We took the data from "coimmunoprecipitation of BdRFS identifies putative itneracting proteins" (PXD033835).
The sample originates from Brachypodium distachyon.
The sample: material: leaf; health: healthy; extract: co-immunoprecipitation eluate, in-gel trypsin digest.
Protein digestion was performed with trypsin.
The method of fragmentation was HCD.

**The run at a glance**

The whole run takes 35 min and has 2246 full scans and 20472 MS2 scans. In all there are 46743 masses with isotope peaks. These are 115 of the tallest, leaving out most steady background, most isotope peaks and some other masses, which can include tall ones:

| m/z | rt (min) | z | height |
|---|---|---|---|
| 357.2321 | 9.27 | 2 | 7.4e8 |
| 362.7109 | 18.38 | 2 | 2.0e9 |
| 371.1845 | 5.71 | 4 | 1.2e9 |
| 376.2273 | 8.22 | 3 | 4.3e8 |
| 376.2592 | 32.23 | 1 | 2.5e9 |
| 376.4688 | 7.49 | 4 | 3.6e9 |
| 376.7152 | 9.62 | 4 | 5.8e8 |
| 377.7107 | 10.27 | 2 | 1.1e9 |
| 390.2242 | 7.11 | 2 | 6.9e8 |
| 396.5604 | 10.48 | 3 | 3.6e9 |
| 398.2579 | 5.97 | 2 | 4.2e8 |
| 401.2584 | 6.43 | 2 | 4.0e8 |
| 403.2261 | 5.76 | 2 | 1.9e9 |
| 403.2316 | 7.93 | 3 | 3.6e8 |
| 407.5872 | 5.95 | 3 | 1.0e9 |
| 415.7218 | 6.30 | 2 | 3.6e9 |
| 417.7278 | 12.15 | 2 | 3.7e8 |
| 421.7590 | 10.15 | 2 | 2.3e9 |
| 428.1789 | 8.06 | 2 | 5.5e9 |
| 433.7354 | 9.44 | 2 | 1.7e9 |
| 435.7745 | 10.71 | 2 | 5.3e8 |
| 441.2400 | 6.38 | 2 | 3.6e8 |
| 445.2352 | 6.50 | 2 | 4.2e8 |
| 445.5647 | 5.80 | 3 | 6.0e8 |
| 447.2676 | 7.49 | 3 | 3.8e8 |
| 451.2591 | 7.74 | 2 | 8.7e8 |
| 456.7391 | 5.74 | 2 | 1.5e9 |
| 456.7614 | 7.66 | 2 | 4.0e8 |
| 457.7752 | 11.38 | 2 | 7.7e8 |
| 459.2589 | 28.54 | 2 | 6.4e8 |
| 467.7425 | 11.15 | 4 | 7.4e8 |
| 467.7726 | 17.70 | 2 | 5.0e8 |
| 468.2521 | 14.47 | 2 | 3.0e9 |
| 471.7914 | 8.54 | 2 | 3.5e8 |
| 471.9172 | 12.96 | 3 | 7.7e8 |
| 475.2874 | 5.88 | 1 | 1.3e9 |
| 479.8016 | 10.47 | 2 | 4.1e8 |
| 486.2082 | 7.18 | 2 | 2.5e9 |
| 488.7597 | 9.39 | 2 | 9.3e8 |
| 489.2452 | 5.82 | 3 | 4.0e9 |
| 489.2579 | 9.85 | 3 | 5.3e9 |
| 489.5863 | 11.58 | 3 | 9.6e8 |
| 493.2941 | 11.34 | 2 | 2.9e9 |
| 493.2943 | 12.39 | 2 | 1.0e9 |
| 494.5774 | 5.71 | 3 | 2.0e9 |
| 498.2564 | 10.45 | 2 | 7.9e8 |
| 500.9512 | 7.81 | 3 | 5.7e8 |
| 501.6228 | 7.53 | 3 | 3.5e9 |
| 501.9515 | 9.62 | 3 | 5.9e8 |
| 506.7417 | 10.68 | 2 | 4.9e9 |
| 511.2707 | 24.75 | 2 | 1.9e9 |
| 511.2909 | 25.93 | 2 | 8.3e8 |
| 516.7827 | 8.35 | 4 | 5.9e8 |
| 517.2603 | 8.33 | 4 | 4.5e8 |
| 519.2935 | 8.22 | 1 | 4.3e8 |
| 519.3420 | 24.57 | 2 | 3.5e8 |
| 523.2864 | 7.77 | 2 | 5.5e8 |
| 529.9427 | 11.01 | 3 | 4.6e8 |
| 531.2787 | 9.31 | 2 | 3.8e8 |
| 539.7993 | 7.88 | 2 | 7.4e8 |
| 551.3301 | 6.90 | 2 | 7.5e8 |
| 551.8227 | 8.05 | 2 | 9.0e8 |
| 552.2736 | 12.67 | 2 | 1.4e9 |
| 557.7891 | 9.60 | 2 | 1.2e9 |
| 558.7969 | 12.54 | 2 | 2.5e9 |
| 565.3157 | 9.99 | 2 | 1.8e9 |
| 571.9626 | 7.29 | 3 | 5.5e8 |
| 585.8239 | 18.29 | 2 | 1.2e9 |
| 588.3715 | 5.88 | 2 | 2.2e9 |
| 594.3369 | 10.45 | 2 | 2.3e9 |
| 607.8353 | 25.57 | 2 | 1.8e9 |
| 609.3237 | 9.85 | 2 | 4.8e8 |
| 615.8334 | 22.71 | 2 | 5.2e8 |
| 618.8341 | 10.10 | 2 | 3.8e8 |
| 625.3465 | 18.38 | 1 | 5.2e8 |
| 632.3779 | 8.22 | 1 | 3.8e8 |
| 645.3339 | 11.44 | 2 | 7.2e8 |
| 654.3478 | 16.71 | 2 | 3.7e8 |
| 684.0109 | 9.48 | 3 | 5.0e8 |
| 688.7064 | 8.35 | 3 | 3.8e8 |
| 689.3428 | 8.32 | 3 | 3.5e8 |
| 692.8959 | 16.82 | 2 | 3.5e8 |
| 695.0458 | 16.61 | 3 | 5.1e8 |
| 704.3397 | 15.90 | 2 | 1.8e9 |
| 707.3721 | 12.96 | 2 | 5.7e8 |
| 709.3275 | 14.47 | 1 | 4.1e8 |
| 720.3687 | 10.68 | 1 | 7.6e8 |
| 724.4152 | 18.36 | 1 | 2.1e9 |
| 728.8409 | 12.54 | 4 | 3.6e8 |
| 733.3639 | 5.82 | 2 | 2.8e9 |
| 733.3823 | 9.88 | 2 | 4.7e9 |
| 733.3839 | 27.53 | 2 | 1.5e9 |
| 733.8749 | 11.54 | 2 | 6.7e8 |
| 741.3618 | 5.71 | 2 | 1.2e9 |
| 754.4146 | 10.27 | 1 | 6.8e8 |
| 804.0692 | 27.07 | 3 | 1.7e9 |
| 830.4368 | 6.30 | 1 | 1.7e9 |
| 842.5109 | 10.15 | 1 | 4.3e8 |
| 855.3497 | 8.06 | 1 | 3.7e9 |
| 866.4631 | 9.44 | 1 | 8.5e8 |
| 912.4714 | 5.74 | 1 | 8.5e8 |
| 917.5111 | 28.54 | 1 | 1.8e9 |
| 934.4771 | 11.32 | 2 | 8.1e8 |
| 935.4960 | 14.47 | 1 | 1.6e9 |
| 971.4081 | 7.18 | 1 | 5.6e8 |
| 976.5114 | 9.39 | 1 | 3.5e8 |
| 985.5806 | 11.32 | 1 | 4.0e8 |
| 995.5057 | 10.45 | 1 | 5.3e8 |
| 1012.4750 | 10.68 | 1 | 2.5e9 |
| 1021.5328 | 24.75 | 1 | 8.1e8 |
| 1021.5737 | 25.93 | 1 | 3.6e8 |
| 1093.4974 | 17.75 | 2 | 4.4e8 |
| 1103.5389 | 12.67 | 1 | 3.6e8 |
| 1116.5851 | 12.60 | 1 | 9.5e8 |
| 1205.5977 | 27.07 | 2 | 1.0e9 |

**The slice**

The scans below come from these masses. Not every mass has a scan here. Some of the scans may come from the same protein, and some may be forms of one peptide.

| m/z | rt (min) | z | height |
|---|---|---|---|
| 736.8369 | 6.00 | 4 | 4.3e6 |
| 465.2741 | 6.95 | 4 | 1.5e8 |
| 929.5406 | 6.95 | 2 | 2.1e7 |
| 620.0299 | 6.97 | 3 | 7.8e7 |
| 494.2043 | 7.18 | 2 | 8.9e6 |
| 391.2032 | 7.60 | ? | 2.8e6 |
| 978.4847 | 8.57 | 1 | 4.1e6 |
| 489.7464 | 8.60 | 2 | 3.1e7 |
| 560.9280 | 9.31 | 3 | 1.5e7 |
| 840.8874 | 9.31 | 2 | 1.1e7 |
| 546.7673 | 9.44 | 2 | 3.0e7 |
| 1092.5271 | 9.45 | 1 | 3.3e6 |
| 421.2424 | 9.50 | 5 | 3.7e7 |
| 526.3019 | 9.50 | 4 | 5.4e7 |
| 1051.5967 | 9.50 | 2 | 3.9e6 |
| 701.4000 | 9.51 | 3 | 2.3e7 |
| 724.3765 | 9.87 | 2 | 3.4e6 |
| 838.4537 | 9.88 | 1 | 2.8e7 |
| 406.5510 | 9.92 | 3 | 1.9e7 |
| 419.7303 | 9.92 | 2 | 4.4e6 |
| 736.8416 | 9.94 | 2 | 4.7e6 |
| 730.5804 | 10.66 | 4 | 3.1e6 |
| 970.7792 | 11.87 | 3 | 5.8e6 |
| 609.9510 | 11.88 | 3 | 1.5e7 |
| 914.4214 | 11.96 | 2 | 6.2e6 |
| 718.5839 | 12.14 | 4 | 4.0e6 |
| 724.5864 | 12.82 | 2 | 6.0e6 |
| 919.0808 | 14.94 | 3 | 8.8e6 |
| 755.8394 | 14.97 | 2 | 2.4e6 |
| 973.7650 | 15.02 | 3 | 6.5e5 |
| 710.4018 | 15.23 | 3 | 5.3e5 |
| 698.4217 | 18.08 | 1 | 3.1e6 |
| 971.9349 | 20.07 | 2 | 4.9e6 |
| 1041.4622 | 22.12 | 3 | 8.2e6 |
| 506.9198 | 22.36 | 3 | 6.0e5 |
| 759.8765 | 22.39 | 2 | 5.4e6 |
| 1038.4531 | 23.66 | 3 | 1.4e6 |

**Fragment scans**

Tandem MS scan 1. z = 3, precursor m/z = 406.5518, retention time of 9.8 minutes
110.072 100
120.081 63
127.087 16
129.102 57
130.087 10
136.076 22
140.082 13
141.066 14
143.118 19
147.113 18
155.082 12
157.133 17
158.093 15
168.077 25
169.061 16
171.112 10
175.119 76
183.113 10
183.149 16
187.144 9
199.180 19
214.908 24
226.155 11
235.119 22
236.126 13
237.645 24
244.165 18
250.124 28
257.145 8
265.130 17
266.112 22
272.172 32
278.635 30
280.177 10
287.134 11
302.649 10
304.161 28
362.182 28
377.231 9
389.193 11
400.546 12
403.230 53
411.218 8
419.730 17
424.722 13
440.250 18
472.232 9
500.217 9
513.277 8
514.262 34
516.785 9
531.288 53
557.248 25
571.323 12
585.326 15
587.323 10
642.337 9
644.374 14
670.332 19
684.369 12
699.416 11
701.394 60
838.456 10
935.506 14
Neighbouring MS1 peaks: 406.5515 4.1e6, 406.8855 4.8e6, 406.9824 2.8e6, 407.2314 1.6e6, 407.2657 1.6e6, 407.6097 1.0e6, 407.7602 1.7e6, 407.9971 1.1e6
Sequences that fit: {"QGPPHGIQVER": 0.99}
Protein: Ribulose bisphosphate carboxylase large chain (rbcL, B3TN59)
Ions assigned: {"imm(H)": 110.072, "y1": 175.119, "y6": 701.394, "y3": 403.230, "y4": 531.288, "y4-NH3": 514.262, "b6-H2O++": 278.635, "b5-H2O++": 250.124, "y2": 304.161, "b4-H2O": 362.182, "b6-NH3": 557.248, "b2-H2O": 168.077, "int. PH": 235.119, "b3-NH3": 266.112, "int. GI-CO": 143.118, "b7-NH3": 670.332, "b3-H2O": 265.130, "y7++": 419.730, "b2-NH3": 169.061, "int. GP-CO": 127.087, "a2": 158.093, "y5": 644.374, "y8": 935.506, "y6-NH3": 684.369, "int. GP": 155.082, "precursor-H2O+++": 400.546, "int. GPPH": 389.193, "y2-NH3": 287.134, "int. GI": 171.112, "y7": 838.456, "y9++": 516.785, "y7-NH3++": 411.218, "y4-H2O++": 257.145, "y4-H2O": 513.277}

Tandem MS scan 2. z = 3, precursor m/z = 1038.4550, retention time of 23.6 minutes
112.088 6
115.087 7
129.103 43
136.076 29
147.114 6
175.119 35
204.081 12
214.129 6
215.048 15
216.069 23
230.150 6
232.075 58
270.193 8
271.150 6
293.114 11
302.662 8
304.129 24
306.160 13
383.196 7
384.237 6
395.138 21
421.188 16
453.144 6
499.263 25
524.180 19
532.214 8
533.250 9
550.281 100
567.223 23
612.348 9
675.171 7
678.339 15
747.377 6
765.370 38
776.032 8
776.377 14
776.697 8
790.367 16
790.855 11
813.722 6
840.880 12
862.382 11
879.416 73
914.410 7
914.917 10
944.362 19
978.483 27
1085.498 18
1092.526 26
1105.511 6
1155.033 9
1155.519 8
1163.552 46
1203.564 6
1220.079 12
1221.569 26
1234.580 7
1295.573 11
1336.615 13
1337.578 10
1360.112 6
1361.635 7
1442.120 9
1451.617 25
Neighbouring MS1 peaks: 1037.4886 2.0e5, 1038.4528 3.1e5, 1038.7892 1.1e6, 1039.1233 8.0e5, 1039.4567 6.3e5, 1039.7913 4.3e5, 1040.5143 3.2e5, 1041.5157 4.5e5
Sequences that fit: {"AC[Carbamidomethyl]YEC[Trioxidation]LRGGLDFTKDDENVNSQPFMR": 0.90}
Protein: Ribulose bisphosphate carboxylase large chain (rbcL, B3TN59)
Ions assigned: {"y4": 550.281, "y7": 879.416, "b2": 232.075, "y20++": 1163.552, "y6": 765.370, "y1": 175.119, "imm(Y)": 136.076, "y8": 978.483, "y10": 1221.569, "y9": 1092.526, "y12": 1451.617, "b3": 395.138, "b7": 944.362, "b4": 524.180, "y19++": 1085.498, "y13++": 790.367, "int. C[Trioxidation]LR": 421.188, "y5": 678.339, "y2": 306.160, "a2": 204.081, "y21++": 1220.079, "y14++": 840.880, "int. YE": 293.114, "y22++": 1295.573, "y7-NH3": 862.382, "y15++ M+1": 914.917, "y4-NH3": 533.250, "y20-NH3++": 1155.033, "int. LR": 270.193, "y15++": 914.410, "b5": 675.171, "int. RG": 214.129, "int. C[Carbamidomethyl]YE": 453.144, "int. RGG": 271.150, "y23++": 1360.112, "int. TK": 230.150, "imm(R-NH3)": 112.088, "int. LRGG": 384.237, "y10-H2O": 1203.564}

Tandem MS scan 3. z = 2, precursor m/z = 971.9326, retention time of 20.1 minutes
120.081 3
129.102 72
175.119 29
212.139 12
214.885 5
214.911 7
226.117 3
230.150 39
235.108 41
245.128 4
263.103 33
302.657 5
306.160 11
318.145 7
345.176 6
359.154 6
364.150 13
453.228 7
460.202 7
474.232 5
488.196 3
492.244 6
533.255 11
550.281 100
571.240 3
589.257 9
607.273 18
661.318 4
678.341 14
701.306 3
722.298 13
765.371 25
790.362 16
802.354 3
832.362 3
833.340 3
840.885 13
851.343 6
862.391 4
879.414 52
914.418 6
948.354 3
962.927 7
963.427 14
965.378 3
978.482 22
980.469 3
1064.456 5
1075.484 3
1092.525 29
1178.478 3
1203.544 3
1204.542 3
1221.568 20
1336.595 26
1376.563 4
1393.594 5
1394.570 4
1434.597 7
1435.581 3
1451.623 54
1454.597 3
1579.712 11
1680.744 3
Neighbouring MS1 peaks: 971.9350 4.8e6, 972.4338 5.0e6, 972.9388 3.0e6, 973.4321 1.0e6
Against scan 2, the neutral mass is about 1170.49 Da lighter. Recurring here: scan 2's y7, y8, y9, y10, y12, y13++, y14++ and y15++.
Sequences that fit: {"DFTKDDENVNSQPFMR": 0.99}
Protein: Ribulose bisphosphate carboxylase large chain (rbcL, B3TN59)
Ions assigned: {"y4": 550.281, "y12": 1451.623, "y7": 879.414, "a2": 235.108, "int. TK": 230.150, "b2": 263.103, "y1": 175.119, "y9": 1092.525, "y11": 1336.595, "y6": 765.371, "y8": 978.482, "y10": 1221.568, "b5": 607.273, "y13++": 790.362, "y5": 678.341, "precursor-NH3++": 963.427, "y14++": 840.885, "b3": 364.150, "b6": 722.298, "int. TK-H2O": 212.139, "y4-NH3": 533.255, "y13": 1579.712, "y2": 306.160, "b5-H2O": 589.257, "precursor-H2O++": 962.927, "y3": 453.228, "int. TKDD": 460.202, "y12-NH3": 1434.597, "b7": 851.343, "int. TKD": 345.176, "int. KDD": 359.154, "b4": 492.244, "y15++": 914.418, "b9": 1064.456, "b12": 1393.594, "b4-H2O": 474.232, "y7-NH3": 862.391, "y5-NH3": 661.318, "b12-NH3": 1376.563, "int. PF": 245.128, "y10-NH3": 1204.542, "b8": 965.378, "int. KDDE": 488.196, "int. QP": 226.117, "b8-NH3": 948.354, "imm(F)": 120.081}

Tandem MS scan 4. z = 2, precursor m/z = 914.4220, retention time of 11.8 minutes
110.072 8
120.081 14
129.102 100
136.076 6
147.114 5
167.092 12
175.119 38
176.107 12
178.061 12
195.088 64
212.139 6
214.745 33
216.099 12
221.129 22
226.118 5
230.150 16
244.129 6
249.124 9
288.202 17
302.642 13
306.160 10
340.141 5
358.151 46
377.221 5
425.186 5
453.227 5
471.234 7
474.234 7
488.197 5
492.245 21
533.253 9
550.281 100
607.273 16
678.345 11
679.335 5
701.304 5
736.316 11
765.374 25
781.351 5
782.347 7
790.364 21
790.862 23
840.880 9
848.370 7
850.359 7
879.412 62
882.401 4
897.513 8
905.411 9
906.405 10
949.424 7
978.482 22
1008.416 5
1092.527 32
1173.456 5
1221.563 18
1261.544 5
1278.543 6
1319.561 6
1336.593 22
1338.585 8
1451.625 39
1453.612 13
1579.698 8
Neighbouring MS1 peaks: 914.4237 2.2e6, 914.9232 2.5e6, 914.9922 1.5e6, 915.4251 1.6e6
Compared with scan 3, the neutral mass is about 115.02 Da lighter. The peaks in common include that scan's y7, y8, y9, y10, y11, y12, y13++ and y14++. Moved by the same mass: scan 3's b3 to 249.124 (b2 here), b4 to 377.221 (b3 here), b5 to 492.245 (b4 here), b6 to 607.273 (b5 here), b7 to 736.316 (b6 here).
Sequences that fit: {"FTKDDENVNSQPFMR": 0.99}
Protein: Ribulose bisphosphate carboxylase large chain (rbcL, B3TN59)
Ions assigned: {"y4": 550.281, "y7": 879.412, "y12": 1451.625, "y1": 175.119, "y9": 1092.527, "y6": 765.374, "y13++ M+1": 790.862, "y8": 978.482, "a2": 221.129, "y11": 1336.593, "y13++": 790.364, "b4": 492.245, "y10": 1221.563, "b5": 607.273, "int. TK": 230.150, "imm(F)": 120.081, "int. SQ": 216.099, "y5": 678.345, "b6": 736.316, "y2": 306.160, "b2": 249.124, "y4-NH3": 533.253, "precursor-H2O++": 905.411, "y14++": 840.880, "b7": 850.359, "b8": 949.424, "b4-H2O": 474.234, "int. KD": 244.129, "y11-NH3": 1319.561, "int. TK-H2O": 212.139, "y3": 453.227, "int. QP": 226.118, "b3": 377.221, "y13-H2O++": 781.351, "b11-NH3": 1261.544, "int. KDDE": 488.197}

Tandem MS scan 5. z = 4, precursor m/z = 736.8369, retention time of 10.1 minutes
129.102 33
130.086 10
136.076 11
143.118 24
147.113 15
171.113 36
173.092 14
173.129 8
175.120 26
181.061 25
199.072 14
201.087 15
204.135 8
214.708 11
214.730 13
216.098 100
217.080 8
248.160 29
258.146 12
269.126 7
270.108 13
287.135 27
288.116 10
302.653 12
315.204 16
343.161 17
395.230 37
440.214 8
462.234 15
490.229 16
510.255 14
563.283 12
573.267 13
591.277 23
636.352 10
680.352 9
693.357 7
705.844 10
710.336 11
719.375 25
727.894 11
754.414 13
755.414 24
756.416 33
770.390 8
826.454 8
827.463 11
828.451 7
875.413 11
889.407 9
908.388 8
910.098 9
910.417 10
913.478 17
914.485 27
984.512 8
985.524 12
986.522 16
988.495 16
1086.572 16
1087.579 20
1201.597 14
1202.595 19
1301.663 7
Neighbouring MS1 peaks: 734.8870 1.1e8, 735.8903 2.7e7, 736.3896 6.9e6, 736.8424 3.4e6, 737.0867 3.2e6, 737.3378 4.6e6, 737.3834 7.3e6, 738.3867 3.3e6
Sequences that fit: {"SQAETGEIKGHYLNATAGTC[Carbamidomethyl]EEM[Dioxidation]MKR": 0.20, "SQAETGEIKGHYLNATAGTC[Carbamidomethyl]EEMM[Dioxidation]KR": 0.15}
Protein: Ribulose bisphosphate carboxylase large chain (rbcL, B3TN59), if the peptide is right
Ions assigned (top candidate): {"b2": 216.098, "b3": 287.135, "y1": 175.120, "int. YLNA": 462.234, "b14+++": 510.255, "b2-NH3": 199.072, "b3-NH3": 270.108, "y18+++": 710.336, "imm(Y)": 136.076, "y24+++": 910.417, "b3-H2O": 269.126}

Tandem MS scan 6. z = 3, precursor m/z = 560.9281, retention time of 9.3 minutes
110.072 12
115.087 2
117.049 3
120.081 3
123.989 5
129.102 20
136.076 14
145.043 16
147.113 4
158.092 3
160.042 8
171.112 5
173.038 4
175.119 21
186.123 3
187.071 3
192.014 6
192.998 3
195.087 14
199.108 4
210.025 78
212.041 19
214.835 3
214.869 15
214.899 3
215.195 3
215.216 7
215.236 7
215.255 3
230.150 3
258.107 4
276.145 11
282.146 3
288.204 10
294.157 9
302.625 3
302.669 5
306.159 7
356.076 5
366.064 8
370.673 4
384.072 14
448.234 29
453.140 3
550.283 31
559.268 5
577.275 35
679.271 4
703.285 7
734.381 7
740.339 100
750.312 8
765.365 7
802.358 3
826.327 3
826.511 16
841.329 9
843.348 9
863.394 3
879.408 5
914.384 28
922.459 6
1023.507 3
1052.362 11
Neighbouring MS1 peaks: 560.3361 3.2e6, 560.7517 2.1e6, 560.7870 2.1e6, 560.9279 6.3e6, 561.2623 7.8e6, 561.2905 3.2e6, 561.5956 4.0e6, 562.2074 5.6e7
Compared with scan 4, the neutral mass is about 147.07 Da lighter. The peaks in common include scan 4's y1, y2, y4, y6 and y7. Shifted by that mass: that scan's b3 to 230.150 (b2 here), b7 to 703.285 (b6 here), b8 to 802.358 (b7 here).
Sequences that fit: {"TKDDENVNSQPFMR": 0.90}
Protein: Ribulose bisphosphate carboxylase large chain (rbcL, B3TN59)
Ions assigned: {"y4": 550.283, "y1": 175.119, "y6": 765.365, "y2": 306.159, "b6": 703.285, "y7": 879.408, "y1-NH3": 158.092, "b7": 802.358, "imm(F)": 120.081, "b2": 230.150}

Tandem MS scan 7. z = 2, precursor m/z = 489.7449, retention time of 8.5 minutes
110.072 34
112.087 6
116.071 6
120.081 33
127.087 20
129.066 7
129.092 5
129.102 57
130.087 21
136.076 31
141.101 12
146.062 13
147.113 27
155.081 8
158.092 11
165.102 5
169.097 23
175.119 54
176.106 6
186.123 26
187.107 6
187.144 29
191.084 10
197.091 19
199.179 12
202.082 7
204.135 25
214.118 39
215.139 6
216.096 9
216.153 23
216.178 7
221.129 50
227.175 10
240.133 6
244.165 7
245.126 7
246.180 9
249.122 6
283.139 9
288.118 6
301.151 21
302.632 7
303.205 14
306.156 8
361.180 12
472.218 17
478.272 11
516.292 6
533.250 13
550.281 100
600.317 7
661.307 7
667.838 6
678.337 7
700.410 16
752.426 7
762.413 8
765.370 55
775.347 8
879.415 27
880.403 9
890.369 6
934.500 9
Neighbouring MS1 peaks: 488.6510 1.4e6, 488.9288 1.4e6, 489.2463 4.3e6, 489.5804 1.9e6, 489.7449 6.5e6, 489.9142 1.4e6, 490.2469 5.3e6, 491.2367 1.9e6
Compared with scan 6, this peptide measures about 702.29 Da lighter. Recurring here: that scan's y1, y2, y4, y6 and y7.
Sequences that fit: {"VNSQPFMR": 0.99}
Protein: Ribulose bisphosphate carboxylase large chain (rbcL, B3TN59)
Ions assigned: {"y4": 550.281, "y6": 765.370, "y1": 175.119, "b2": 214.118, "imm(F)": 120.081, "y7": 879.415, "a2": 186.123, "b3": 301.151, "b2-NH3": 197.091, "y4-NH3": 533.250, "y1-NH3": 158.092, "b3-H2O": 283.139, "y2": 306.156, "y5-NH3": 661.307, "y5": 678.337, "imm(R-NH3)": 112.087}

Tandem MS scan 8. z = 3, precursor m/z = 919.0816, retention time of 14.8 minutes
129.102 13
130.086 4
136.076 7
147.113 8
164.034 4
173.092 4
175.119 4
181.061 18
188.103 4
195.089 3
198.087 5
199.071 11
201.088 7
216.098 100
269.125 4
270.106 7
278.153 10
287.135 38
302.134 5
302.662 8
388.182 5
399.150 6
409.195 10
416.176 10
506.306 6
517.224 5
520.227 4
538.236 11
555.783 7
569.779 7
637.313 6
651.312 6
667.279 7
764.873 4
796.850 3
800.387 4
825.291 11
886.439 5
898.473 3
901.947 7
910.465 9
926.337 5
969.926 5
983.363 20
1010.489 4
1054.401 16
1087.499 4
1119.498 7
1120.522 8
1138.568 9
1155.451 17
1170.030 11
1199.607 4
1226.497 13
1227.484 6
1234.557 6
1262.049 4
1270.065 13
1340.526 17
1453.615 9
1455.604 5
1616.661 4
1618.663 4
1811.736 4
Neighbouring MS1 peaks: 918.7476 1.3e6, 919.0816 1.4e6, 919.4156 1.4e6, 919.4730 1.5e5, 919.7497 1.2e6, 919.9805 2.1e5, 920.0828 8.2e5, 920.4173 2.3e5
Sequences that fit: no peptide assigned

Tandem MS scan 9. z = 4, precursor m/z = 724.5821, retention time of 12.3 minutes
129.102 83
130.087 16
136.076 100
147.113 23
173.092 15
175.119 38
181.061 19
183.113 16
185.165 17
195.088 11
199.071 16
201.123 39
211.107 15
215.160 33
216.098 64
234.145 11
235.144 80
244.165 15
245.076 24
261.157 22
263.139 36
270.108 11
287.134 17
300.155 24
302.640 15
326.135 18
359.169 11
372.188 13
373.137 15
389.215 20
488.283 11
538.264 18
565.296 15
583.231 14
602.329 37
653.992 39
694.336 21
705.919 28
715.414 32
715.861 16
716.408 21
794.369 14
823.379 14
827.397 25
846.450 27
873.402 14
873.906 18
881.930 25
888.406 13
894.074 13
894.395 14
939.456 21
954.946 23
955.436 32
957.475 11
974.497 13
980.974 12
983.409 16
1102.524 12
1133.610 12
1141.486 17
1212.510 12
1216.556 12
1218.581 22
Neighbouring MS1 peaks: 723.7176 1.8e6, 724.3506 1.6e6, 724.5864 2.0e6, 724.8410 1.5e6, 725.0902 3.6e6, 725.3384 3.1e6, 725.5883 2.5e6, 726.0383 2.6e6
Sequences that fit: no peptide assigned

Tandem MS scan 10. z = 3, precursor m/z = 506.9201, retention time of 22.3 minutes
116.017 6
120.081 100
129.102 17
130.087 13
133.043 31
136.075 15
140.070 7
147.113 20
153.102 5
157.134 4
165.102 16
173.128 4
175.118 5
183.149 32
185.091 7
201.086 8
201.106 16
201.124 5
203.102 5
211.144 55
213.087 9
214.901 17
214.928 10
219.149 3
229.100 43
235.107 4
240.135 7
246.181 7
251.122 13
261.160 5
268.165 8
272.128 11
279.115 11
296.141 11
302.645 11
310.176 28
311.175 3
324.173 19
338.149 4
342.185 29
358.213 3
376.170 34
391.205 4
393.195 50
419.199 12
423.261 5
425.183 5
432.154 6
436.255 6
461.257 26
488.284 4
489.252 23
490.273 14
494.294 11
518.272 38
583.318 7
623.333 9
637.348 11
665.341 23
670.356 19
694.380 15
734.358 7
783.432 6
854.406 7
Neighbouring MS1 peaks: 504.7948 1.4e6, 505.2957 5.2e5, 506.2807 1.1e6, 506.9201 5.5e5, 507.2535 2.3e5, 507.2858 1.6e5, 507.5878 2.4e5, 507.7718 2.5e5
Sequences that fit: {"DRFVFC[Carbamidomethyl]AEAIYK": 0.99}
Protein: Ribulose bisphosphate carboxylase large chain (rbcL, B3TN59)
Ions assigned: {"imm(F)": 120.081, "b4": 518.272, "imm(C(cam))": 133.043, "y2": 310.176, "b5": 665.341, "y1": 147.113, "b5-H2O++": 324.173, "y1-H2O": 129.102, "y6": 694.380, "imm(Y)": 136.075, "y1-NH3": 130.087, "b3": 419.199, "y4": 494.294, "a5": 637.348, "y5": 623.333, "y7": 854.406, "int. C[Carbamidomethyl]AEA": 432.154, "y3": 423.261, "a3": 391.205}

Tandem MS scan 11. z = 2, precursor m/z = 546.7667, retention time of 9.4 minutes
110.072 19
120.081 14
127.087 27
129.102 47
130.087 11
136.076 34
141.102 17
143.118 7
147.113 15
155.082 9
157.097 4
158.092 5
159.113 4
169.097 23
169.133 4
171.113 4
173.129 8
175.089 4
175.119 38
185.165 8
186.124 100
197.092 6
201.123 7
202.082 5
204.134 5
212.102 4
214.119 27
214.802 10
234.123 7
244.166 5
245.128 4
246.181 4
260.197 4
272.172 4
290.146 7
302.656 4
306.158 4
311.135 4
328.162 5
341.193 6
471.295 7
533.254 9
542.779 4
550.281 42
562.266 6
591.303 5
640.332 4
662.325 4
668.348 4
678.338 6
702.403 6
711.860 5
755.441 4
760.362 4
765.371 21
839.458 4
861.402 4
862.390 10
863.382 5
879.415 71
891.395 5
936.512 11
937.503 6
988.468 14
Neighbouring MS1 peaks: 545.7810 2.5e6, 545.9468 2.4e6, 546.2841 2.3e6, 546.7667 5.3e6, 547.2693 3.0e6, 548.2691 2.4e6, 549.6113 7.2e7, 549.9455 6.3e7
Relative to scan 7, the neutral mass is about 114.04 Da heavier. The peaks in common include that scan's y1, y2, y4, y5, y6 and y7. Shifted by that mass: that scan's b2 to 328.162 (b3 here).
Sequences that fit: {"NVNSQPFMR": 0.99}
Protein: Ribulose bisphosphate carboxylase large chain (rbcL, B3TN59)
Ions assigned: {"a2": 186.124, "y7": 879.415, "y4": 550.281, "y1": 175.119, "b2": 214.119, "y6": 765.371, "imm(F)": 120.081, "y7-NH3": 862.390, "y4-NH3": 533.254, "b2-NH3": 197.092, "y5": 678.338, "y1-NH3": 158.092, "b3": 328.162, "int. NS": 202.082, "y7-H2O": 861.402, "b3-NH3": 311.135, "y2": 306.158, "int. PF": 245.128}

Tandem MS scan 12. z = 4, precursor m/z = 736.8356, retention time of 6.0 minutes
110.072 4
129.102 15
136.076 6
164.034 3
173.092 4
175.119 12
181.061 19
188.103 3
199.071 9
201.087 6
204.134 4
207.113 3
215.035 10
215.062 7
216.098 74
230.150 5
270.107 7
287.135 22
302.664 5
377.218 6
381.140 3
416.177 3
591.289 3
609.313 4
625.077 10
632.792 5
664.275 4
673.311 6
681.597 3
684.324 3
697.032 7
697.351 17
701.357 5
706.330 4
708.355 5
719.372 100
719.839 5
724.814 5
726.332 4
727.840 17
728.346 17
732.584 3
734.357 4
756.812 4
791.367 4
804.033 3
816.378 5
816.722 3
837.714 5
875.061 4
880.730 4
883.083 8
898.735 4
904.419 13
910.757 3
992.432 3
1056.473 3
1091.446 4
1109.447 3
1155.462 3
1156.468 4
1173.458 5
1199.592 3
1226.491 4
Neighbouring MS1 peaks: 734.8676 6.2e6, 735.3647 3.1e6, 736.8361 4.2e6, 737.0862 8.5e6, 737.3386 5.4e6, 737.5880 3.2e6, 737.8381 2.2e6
Sequences that fit: {"SQAETGEIKGHYLNATAGTC[Carbamidomethyl]EEM[Dioxidation]MKR": 0.20, "SQAETGEIKGHYLNATAGTC[Carbamidomethyl]EEMM[Dioxidation]KR": 0.15}
Protein: Ribulose bisphosphate carboxylase large chain (rbcL, B3TN59), if the peptide is right
Ions assigned (top candidate): {"b2": 216.098, "b3": 287.135, "y1": 175.119, "b2-NH3": 199.071, "b3-NH3": 270.107, "imm(Y)": 136.076, "b8": 816.378, "b23+++": 837.714, "y9": 1173.458, "y11-H2O++": 664.275, "y13-H2O++": 756.812, "y10-H2O": 1226.491, "y9-H2O M+1": 1156.468, "y5": 726.332, "imm(H)": 110.072, "precursor-NH3++++": 732.584, "b4": 416.177, "a2": 188.103, "y17-NH3++": 992.432, "y18-NH3++": 1056.473, "b17+++": 591.289, "y9-H2O": 1155.462}

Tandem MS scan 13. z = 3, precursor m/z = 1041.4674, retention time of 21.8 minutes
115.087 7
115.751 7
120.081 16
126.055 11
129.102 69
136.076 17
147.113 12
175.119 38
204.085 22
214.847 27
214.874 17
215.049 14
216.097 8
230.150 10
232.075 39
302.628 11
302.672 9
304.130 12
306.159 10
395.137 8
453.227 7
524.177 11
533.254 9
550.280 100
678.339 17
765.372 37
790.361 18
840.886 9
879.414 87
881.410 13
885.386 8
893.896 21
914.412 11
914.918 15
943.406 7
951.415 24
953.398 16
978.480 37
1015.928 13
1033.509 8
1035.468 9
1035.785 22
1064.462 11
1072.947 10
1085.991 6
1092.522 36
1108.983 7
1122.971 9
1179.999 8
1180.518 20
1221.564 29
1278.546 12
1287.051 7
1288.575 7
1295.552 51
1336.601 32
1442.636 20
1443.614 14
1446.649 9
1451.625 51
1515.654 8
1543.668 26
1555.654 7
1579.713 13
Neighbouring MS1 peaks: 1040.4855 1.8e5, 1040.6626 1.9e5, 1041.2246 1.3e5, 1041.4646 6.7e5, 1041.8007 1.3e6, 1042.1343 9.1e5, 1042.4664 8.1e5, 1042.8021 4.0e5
Against scan 2, this peptide measures about 9.04 Da heavier. Recurring here: that scan's y7, y8, y9, y10, y12, y13++, y14++ and y15++. Moved by the same mass: that scan's b7 to 953.398.
Sequences that fit: {"AC[Carbamidomethyl]YEC[Carbamidomethyl]LRGGLDFTKDDENVNSQPFMR": 0.99}
Protein: Ribulose bisphosphate carboxylase large chain (rbcL, B3TN59)
Ions assigned: {"y4": 550.280, "y7": 879.414, "b11": 1295.552, "y12": 1451.625, "b2": 232.075, "y1": 175.119, "y6": 765.372, "y8": 978.480, "y9": 1092.522, "y11": 1336.601, "y10": 1221.564, "b13": 1543.668, "b16++": 951.415, "precursor-NH3+++": 1035.785, "b15++": 893.896, "b10": 1180.518, "b12": 1442.636, "y13++": 790.361, "imm(Y)": 136.076, "y5": 678.339, "imm(F)": 120.081, "b7": 953.398, "y15++ M+1": 914.918, "b17++": 1015.928, "y13": 1579.713, "y15++": 914.412, "b4": 524.177, "int. TK": 230.150, "b18++": 1072.947, "y2": 306.159, "y4-NH3": 533.254, "precursor-H2O+++": 1035.468, "y14++": 840.886, "b3": 395.137, "int. SQ": 216.097, "b15-NH3++": 885.386, "y3": 453.227, "b22++": 1287.051}

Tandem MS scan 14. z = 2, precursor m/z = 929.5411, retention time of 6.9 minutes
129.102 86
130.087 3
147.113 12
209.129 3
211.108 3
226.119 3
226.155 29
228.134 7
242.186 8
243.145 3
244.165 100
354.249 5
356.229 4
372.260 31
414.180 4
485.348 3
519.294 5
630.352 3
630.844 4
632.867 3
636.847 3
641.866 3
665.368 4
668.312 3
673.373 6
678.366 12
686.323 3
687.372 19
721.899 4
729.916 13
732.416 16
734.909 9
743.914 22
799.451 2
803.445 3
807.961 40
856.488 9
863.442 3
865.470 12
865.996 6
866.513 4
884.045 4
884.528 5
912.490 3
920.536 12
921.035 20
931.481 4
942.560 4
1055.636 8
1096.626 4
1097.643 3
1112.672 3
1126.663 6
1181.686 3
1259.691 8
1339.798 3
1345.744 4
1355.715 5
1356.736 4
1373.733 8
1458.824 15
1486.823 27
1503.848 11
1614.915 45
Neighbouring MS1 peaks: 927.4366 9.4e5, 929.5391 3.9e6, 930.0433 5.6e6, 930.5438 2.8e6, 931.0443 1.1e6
Sequences that fit: {"LNKYGRPLLGC[Carbamidomethyl]TIKPK": 0.99}
Protein: Ribulose bisphosphate carboxylase large chain (rbcL, B3TN59)
Ions assigned: {"y2": 244.165, "y1-H2O": 129.102, "b14": 1614.915, "b14++": 807.961, "y3": 372.260, "y2-H2O": 226.155, "b13": 1486.823, "b13++": 743.914, "precursor-NH3++": 921.035, "b12++": 687.372, "b6": 732.416, "a13": 1458.824, "b12-H2O++": 678.366, "precursor-H2O++": 920.536, "y1": 147.113, "b15++": 856.488, "b13-H2O++": 734.909, "b12": 1373.733, "b9": 1055.636, "int. IK": 242.186, "b2": 228.134, "y10": 1126.663, "b4": 519.294, "y3-H2O": 354.249, "b12-H2O": 1355.715, "b8": 942.560, "a12": 1345.744, "b3": 356.229, "b11++": 636.847, "y1-NH3": 130.087, "b2-NH3": 211.108, "int. NK": 243.145, "y12": 1339.798, "y7": 803.445, "y4": 485.348, "b14-NH3++": 799.451}

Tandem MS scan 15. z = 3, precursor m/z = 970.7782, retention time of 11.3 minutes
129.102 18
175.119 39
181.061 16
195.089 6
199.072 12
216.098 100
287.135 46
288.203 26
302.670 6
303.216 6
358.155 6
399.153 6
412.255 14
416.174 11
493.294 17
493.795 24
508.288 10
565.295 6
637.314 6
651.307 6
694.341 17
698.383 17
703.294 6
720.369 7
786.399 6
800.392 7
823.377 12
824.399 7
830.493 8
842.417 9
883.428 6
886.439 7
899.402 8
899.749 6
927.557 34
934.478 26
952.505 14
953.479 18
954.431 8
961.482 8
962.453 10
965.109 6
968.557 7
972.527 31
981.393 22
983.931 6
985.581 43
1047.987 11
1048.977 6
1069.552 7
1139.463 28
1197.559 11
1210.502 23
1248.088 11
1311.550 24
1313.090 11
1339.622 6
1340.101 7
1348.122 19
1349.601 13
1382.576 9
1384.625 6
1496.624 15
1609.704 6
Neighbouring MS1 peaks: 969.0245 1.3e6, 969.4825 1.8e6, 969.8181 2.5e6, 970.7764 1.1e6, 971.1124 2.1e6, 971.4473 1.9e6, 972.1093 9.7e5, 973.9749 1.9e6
Sequences that fit: {"SQAETGEIKGHYLNATAGTC[Carbamidomethyl]E[Dehydrated]EM[Oxidation]MKR": 0.35, "SQAETGEIKGHYLNATAGTC[Carbamidomethyl]EE[Dehydrated]M[Oxidation]MKR": 0.35, "SQAETGEIKGHYLNATAGTC[Carbamidomethyl]E[Dehydrated]EMM[Oxidation]KR": 0.15}
Protein: Ribulose bisphosphate carboxylase large chain (rbcL, B3TN59)
Ions assigned (top candidate): {"b2": 216.098, "b3": 287.135, "y1": 175.119, "y9": 1139.463, "y11": 1311.550, "y10": 1210.502, "y7": 981.393, "y24++": 1348.122, "y13": 1496.624, "b2-NH3": 199.072, "y22++": 1248.088, "b4": 416.174, "y21++": 1197.559, "y18++": 1047.987, "y12": 1382.576, "b16-NH3++": 842.417, "b15++": 800.392, "b17++": 886.439, "int. GH": 195.089, "b4-NH3": 399.153, "y24-NH3++": 1339.622, "precursor-NH3+++": 965.109, "y14": 1609.704, "y2": 303.216, "y17++": 983.931, "b7": 703.294, "b12++": 651.307}

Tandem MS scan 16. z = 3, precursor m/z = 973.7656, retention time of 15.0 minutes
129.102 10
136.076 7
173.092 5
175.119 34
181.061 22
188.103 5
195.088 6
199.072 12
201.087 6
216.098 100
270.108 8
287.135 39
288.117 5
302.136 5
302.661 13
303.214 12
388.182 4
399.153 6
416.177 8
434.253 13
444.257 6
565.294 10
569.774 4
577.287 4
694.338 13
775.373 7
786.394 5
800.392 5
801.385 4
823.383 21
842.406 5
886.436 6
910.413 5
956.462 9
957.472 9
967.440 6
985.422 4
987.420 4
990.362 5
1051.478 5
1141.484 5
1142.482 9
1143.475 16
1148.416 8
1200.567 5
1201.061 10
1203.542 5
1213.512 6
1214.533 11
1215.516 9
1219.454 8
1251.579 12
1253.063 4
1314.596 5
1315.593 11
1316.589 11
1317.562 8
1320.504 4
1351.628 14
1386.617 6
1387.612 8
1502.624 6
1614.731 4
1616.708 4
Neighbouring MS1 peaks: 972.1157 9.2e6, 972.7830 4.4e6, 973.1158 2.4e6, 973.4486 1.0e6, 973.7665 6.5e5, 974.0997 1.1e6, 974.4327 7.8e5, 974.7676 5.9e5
Sequences that fit: {"SQAETGEIKGHYLNATAGTC[Trioxidation]EEM[Oxidation]MKR": 0.35}
Protein: Ribulose bisphosphate carboxylase large chain (rbcL, B3TN59), if the peptide is right
Ions assigned: {"b2": 216.098, "b3": 287.135, "y1": 175.119, "y3": 434.253, "b2-NH3": 199.072, "y2": 303.214, "b19-H2O++": 956.462, "b4": 416.177, "b3-NH3": 270.108, "y10": 1219.454, "y9": 1148.416, "imm(Y)": 136.076, "y6-CH4SO": 775.373, "int. GH": 195.088, "b4-NH3": 399.153, "int. AE": 201.087, "b17++": 886.436, "int. AET": 302.136, "a2": 188.103, "b16-NH3++": 842.406, "int. AT": 173.092, "y7": 990.362, "int. ETG": 288.117, "b15++": 800.392, "a4": 388.182, "b11++": 569.774, "y11": 1320.504}

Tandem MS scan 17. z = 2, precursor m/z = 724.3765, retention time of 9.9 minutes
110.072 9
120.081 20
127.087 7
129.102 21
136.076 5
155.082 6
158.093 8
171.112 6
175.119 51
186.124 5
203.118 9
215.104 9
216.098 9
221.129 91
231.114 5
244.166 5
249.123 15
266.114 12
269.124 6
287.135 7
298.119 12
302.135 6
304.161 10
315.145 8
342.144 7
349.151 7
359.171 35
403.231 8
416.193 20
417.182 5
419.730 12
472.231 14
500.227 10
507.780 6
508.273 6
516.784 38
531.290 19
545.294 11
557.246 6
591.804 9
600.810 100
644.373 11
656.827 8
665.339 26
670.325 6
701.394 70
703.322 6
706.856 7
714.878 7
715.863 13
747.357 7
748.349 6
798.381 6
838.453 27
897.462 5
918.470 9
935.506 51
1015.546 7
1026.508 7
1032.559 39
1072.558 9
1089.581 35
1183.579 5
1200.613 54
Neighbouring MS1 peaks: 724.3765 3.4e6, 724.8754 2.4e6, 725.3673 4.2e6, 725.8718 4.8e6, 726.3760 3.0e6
Against scan 1, the neutral mass is about 230.10 Da heavier. Shared peaks include scan 1's y3, y4, y5, y6, y7, y7++, y8 and y9++.
Sequences that fit: {"T[Dehydrated]FQGPPHGIQVER": 0.85}
Protein: Ribulose bisphosphate carboxylase large chain (rbcL, B3TN59)
Ions assigned: {"y11-NH3++": 600.810, "y6": 701.394, "y11-NH3": 1200.613, "y1": 175.119, "y8": 935.506, "y9": 1032.559, "y9++": 516.784, "y10": 1089.581, "b3": 359.171, "y7": 838.453, "imm(F)": 120.081, "b4": 416.193, "y4": 531.290, "precursor-NH3++": 715.863, "y7++": 419.730, "y5": 644.373, "y10++": 545.294, "y2": 304.161, "y10-NH3": 1072.558, "imm(H)": 110.072, "a2": 203.118, "y1-NH3": 158.093, "y3": 403.231, "y2-NH3": 287.135, "b3-NH3": 342.144, "b7": 747.357, "int. GP-CO": 127.087, "y9-NH3++": 508.273, "int. GP": 155.082, "int. GI": 171.112, "y9-H2O++": 507.780, "b2": 231.114}

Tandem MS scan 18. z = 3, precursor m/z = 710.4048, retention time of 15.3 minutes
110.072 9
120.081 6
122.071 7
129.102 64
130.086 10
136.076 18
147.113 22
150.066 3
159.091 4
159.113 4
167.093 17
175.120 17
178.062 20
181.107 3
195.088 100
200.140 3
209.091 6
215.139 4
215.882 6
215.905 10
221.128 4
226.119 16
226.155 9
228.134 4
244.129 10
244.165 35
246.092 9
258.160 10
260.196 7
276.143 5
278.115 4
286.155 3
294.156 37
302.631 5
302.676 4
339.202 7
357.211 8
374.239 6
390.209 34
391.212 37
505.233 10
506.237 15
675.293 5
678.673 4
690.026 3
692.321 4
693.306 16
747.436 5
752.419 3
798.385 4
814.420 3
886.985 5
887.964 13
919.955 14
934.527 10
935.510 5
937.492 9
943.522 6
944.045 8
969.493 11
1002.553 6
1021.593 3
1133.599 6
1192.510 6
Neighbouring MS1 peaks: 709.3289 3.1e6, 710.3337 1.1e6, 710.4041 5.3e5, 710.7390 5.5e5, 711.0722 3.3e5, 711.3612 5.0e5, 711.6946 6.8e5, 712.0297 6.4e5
Sequences that fit: {"DKLNKYGRPLLGC[Carbamidomethyl]T[Formyl]IKPK": 0.35}
Protein: Ribulose bisphosphate carboxylase large chain (rbcL, B3TN59), if the peptide is right
Ions assigned: {"y1-H2O": 129.102, "y2": 244.165, "y1": 147.113, "imm(Y)": 136.076, "b2-H2O": 226.119, "b16-H2O++": 934.527, "b2": 244.129, "y1-NH3": 130.086, "y2-H2O": 226.155, "b3": 357.211, "b3-H2O": 339.202, "b16++": 943.522, "y15++": 886.985, "y7-NH3": 814.420}

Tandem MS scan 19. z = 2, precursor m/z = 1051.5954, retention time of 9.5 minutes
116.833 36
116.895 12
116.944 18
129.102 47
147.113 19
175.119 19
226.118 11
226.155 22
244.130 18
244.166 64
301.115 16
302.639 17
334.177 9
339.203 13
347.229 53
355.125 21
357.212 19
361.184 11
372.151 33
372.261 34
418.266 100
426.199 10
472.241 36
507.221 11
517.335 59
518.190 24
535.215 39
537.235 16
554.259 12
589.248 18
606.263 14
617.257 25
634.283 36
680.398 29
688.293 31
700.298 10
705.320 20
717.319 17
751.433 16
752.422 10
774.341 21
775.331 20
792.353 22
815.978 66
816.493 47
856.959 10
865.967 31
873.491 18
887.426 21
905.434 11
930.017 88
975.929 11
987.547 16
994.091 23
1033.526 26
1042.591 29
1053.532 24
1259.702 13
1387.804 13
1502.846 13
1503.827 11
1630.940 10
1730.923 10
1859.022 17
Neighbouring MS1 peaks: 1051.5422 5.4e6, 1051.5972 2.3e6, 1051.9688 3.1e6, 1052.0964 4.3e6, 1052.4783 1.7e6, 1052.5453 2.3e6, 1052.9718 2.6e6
Against scan 14, this peptide measures about 244.11 Da heavier. Shared peaks include scan 14's y1, y2 and y3. Moved by the same mass, divided by the ion's charge: scan 14's b2 to 472.241 (b4 here), b13 to 1730.923 (b15 here), b13++ to 865.967 (b15++ here), b14 to 1859.022 (b16 here), b14++ to 930.017 (b16++ here).
Sequences that fit: {"DKLN[Deamidated]KYGRPLLGC[Carbamidomethyl]TIKPK": 0.90}
Protein: Ribulose bisphosphate carboxylase large chain (rbcL, B3TN59)
Ions assigned: {"b16++": 930.017, "y14++": 815.978, "y2": 244.166, "y1-H2O": 129.102, "b4": 472.241, "y3": 372.261, "b15++": 865.967, "precursor-H2O++": 1042.591, "y2-H2O": 226.155, "y1": 147.113, "b3": 357.212, "b2": 244.130, "y15++": 873.491, "b16": 1859.022, "b3-H2O": 339.203, "y13": 1502.846, "b2-H2O": 226.118, "b15-H2O++": 856.959, "b15": 1730.923, "y14": 1630.940}

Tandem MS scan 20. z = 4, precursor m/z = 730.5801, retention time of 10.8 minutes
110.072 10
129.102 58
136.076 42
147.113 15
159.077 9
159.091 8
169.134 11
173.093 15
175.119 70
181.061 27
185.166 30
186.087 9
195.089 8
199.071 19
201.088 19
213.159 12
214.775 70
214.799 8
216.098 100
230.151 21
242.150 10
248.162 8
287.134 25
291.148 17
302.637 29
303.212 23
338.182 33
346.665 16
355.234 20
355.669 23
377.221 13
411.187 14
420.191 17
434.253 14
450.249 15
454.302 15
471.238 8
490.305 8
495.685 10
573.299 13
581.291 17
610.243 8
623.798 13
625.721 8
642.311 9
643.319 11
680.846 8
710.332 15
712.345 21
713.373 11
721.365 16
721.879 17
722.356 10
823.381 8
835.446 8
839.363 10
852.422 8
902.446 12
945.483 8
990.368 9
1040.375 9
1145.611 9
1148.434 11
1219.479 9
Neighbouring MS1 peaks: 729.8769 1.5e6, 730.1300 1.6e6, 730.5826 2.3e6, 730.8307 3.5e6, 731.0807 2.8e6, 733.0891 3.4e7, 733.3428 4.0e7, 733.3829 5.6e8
Sequences that fit: {"SQAETGEIKGHYLNATAGTC[Trioxidation]EEM[Oxidation]MKR": 0.20, "SQAETGEIKGHYLNATAGTC[Trioxidation]EEMM[Oxidation]KR": 0.20}
Protein: Ribulose bisphosphate carboxylase large chain (rbcL, B3TN59), if the peptide is right
Ions assigned (top candidate): {"b2": 216.098, "y1": 175.119, "imm(Y)": 136.076, "b3": 287.134, "y2": 303.212, "y5++": 355.669, "int. AE": 201.088, "b2-NH3": 199.071, "y4": 581.291, "y6++": 420.191, "y4++": 291.148, "y5-H2O++": 346.665, "y5": 710.332, "int. AT": 173.093, "y3": 434.253, "y6-H2O++": 411.187, "y9": 1148.434, "imm(H)": 110.072, "y7++": 495.685, "y6": 839.363, "b12-H2O++": 642.311, "y10": 1219.479, "int. TG": 159.077, "int. NA": 186.087, "y7": 990.368, "int. GH": 195.089, "y10++": 610.243, "int. GHYL": 471.238}

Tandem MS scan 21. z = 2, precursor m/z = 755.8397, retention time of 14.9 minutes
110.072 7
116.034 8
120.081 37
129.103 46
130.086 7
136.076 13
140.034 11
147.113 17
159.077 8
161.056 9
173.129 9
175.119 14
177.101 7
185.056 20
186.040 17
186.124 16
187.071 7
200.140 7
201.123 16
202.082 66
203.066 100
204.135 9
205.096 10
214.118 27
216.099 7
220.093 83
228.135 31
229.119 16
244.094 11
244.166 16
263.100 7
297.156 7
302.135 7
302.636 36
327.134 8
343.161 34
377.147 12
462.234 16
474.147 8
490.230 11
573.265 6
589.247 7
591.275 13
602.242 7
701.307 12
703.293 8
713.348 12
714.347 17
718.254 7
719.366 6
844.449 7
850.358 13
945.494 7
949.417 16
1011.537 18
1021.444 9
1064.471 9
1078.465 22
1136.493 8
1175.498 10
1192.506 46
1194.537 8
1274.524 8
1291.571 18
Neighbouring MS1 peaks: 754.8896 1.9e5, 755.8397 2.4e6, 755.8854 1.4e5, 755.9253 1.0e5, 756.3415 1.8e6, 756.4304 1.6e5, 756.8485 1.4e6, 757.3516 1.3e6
Sequences that fit: {"GGLDFTKDDENVNS": 0.99}
Protein: Ribulose bisphosphate carboxylase large chain (rbcL, B3TN59)
Ions assigned: {"y2-NH3": 203.066, "y2": 220.093, "y2-H2O": 202.082, "b11": 1192.506, "imm(F)": 120.081, "b4": 343.161, "b3": 228.135, "int. NV": 214.118, "b10": 1078.465, "b12": 1291.571, "int. NV-CO": 186.124, "b9": 949.417, "int. LD": 229.119, "a5": 462.234, "int. LD-CO": 201.123, "b6": 591.275, "b5": 490.230, "int. EN": 244.094, "b11-NH3": 1175.498, "y9": 1021.444, "int. DDEN": 474.147, "int. DF": 263.100, "a3": 200.140, "int. EN-CO": 216.099, "y3-NH3": 302.135, "b6-H2O": 573.265, "b7": 719.366}

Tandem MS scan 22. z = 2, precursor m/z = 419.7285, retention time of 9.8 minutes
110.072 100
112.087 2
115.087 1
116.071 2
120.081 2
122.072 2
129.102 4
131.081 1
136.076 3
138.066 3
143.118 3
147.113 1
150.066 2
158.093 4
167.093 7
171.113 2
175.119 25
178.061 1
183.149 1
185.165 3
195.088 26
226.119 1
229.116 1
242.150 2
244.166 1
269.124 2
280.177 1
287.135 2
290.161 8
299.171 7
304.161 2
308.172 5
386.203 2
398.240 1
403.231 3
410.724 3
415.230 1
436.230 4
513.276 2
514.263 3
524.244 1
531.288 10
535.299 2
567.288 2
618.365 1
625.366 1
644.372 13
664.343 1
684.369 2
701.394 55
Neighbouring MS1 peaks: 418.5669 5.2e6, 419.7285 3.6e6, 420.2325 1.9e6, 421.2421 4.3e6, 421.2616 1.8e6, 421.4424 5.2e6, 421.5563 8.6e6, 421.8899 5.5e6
Relative to scan 1, the neutral mass is about 379.19 Da lighter. The two peak together, so the shorter may have broken off the longer in the ion source. The peaks in common include that scan's y1, y2, y3, y4, y5 and y6.
Sequences that fit: {"HGIQVER": 0.99}
Protein: Ribulose bisphosphate carboxylase large chain (rbcL, B3TN59)
Ions assigned: {"imm(H)": 110.072, "y6": 701.394, "b2": 195.088, "y1": 175.119, "y5": 644.372, "y4": 531.288, "b3-H2O": 290.161, "int. GIQ": 299.171, "a2": 167.093, "b3": 308.172, "y1-NH3": 158.093, "b4": 436.230, "y3": 403.231, "precursor-H2O++": 410.724, "int. GI-CO": 143.118, "y4-NH3": 514.263, "y3-NH3": 386.203, "b5": 535.299, "y2-NH3": 287.135, "y2": 304.161, "y4-H2O": 513.276, "y6-NH3": 684.369, "int. GI": 171.113, "imm(R-NH3)": 112.087, "int. IQ": 242.150, "int. GIQV": 398.240, "b6": 664.343, "a3": 280.177, "int. VE": 229.116}

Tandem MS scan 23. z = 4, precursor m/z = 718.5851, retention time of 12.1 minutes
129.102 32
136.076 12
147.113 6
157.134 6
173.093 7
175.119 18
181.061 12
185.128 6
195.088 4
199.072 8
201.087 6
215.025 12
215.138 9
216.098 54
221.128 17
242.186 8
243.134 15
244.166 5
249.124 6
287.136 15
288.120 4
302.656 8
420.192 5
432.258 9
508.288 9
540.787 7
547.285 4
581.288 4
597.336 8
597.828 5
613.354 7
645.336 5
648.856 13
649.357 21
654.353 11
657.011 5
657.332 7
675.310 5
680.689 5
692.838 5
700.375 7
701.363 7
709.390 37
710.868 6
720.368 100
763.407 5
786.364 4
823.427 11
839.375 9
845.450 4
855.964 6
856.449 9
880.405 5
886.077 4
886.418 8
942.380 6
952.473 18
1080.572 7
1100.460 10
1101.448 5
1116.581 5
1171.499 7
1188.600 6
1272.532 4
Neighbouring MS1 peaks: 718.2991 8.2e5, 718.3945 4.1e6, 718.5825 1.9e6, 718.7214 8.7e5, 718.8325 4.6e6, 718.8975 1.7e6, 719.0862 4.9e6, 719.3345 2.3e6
Sequences that fit: {"SQAETGEIKGHYLNATAGTCEEM[Oxidation]MKR": 0.50, "SQAETGEIKGHYLNATAGTCEEMM[Oxidation]KR": 0.40}
Protein: Ribulose bisphosphate carboxylase large chain (rbcL, B3TN59)
Ions assigned (top candidate): {"b2": 216.098, "y1": 175.119, "b3": 287.136, "imm(Y)": 136.076, "y9": 1100.460, "y6": 839.375, "y24+++ M+1": 886.418, "b2-NH3": 199.072, "y10": 1171.499, "y7": 942.380, "y6++": 420.192, "int. ETG": 288.120, "y11": 1272.532, "y24+++": 886.077, "y4": 581.288}

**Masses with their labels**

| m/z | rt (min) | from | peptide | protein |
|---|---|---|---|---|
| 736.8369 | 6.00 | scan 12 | SQAETGEIKGHYLNATAGTC[Carbamidomethyl]EEM[Dioxidation]MKR (only a guess) | rbcL, if the peptide is right |
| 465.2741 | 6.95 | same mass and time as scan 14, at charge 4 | LNKYGRPLLGC[Carbamidomethyl]TIKPK | rbcL |
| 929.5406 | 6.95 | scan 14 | LNKYGRPLLGC[Carbamidomethyl]TIKPK | rbcL |
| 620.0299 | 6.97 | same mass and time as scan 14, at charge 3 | LNKYGRPLLGC[Carbamidomethyl]TIKPK | rbcL |
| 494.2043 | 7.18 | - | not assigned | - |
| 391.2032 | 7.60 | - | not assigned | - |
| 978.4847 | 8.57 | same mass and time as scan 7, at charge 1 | VNSQPFMR | rbcL |
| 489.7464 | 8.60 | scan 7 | VNSQPFMR | rbcL |
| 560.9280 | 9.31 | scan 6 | TKDDENVNSQPFMR | rbcL |
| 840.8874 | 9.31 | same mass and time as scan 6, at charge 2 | TKDDENVNSQPFMR | rbcL |
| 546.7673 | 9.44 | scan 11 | NVNSQPFMR | rbcL |
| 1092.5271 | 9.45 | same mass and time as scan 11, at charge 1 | NVNSQPFMR | rbcL |
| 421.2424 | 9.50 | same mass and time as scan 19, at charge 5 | DKLN[Deamidated]KYGRPLLGC[Carbamidomethyl]TIKPK | rbcL |
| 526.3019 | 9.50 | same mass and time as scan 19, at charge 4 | DKLN[Deamidated]KYGRPLLGC[Carbamidomethyl]TIKPK | rbcL |
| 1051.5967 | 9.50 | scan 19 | DKLN[Deamidated]KYGRPLLGC[Carbamidomethyl]TIKPK | rbcL |
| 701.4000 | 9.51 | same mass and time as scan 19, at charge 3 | DKLN[Deamidated]KYGRPLLGC[Carbamidomethyl]TIKPK | rbcL |
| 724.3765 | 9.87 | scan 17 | T[Dehydrated]FQGPPHGIQVER | rbcL |
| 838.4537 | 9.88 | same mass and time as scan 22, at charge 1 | HGIQVER | rbcL |
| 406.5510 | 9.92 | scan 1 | QGPPHGIQVER | rbcL |
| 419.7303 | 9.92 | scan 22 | HGIQVER | rbcL |
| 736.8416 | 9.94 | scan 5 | SQAETGEIKGHYLNATAGTC[Carbamidomethyl]EEM[Dioxidation]MKR (only a guess) | rbcL, if the peptide is right |
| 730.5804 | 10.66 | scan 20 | SQAETGEIKGHYLNATAGTC[Trioxidation]EEM[Oxidation]MKR (only a guess) | rbcL, if the peptide is right |
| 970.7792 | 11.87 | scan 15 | SQAETGEIKGHYLNATAGTC[Carbamidomethyl]E[Dehydrated]EM[Oxidation]MKR (site uncertain) | rbcL |
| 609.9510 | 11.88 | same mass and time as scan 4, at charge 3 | FTKDDENVNSQPFMR | rbcL |
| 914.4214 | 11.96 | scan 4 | FTKDDENVNSQPFMR | rbcL |
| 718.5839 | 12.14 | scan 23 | SQAETGEIKGHYLNATAGTCEEM[Oxidation]MKR (site uncertain) | rbcL |
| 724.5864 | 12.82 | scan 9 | not assigned | - |
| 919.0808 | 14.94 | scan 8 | not assigned | - |
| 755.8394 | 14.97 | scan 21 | GGLDFTKDDENVNS | rbcL |
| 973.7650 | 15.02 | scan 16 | SQAETGEIKGHYLNATAGTC[Trioxidation]EEM[Oxidation]MKR (only a guess) | rbcL, if the peptide is right |
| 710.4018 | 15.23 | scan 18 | DKLNKYGRPLLGC[Carbamidomethyl]T[Formyl]IKPK (only a guess) | rbcL, if the peptide is right |
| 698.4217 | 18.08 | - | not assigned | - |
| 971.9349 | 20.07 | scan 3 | DFTKDDENVNSQPFMR | rbcL |
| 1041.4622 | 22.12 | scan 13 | AC[Carbamidomethyl]YEC[Carbamidomethyl]LRGGLDFTKDDENVNSQPFMR | rbcL |
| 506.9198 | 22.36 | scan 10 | DRFVFC[Carbamidomethyl]AEAIYK | rbcL |
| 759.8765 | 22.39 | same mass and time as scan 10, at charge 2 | DRFVFC[Carbamidomethyl]AEAIYK | rbcL |
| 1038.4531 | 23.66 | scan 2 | AC[Carbamidomethyl]YEC[Trioxidation]LRGGLDFTKDDENVNSQPFMR | rbcL |

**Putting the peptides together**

- Scans 1, 2, 3, 4, 6, 7, 10, 11, 13, 14, 15, 17, 19, 21, 22 and 23: 14 peptides of Ribulose bisphosphate carboxylase large chain (rbcL, B3TN59). These scans cover residues 147-177, 188-213 and 216-253 of its 476 residues. Scans 5, 12, 16, 18 and 20 may belong here too.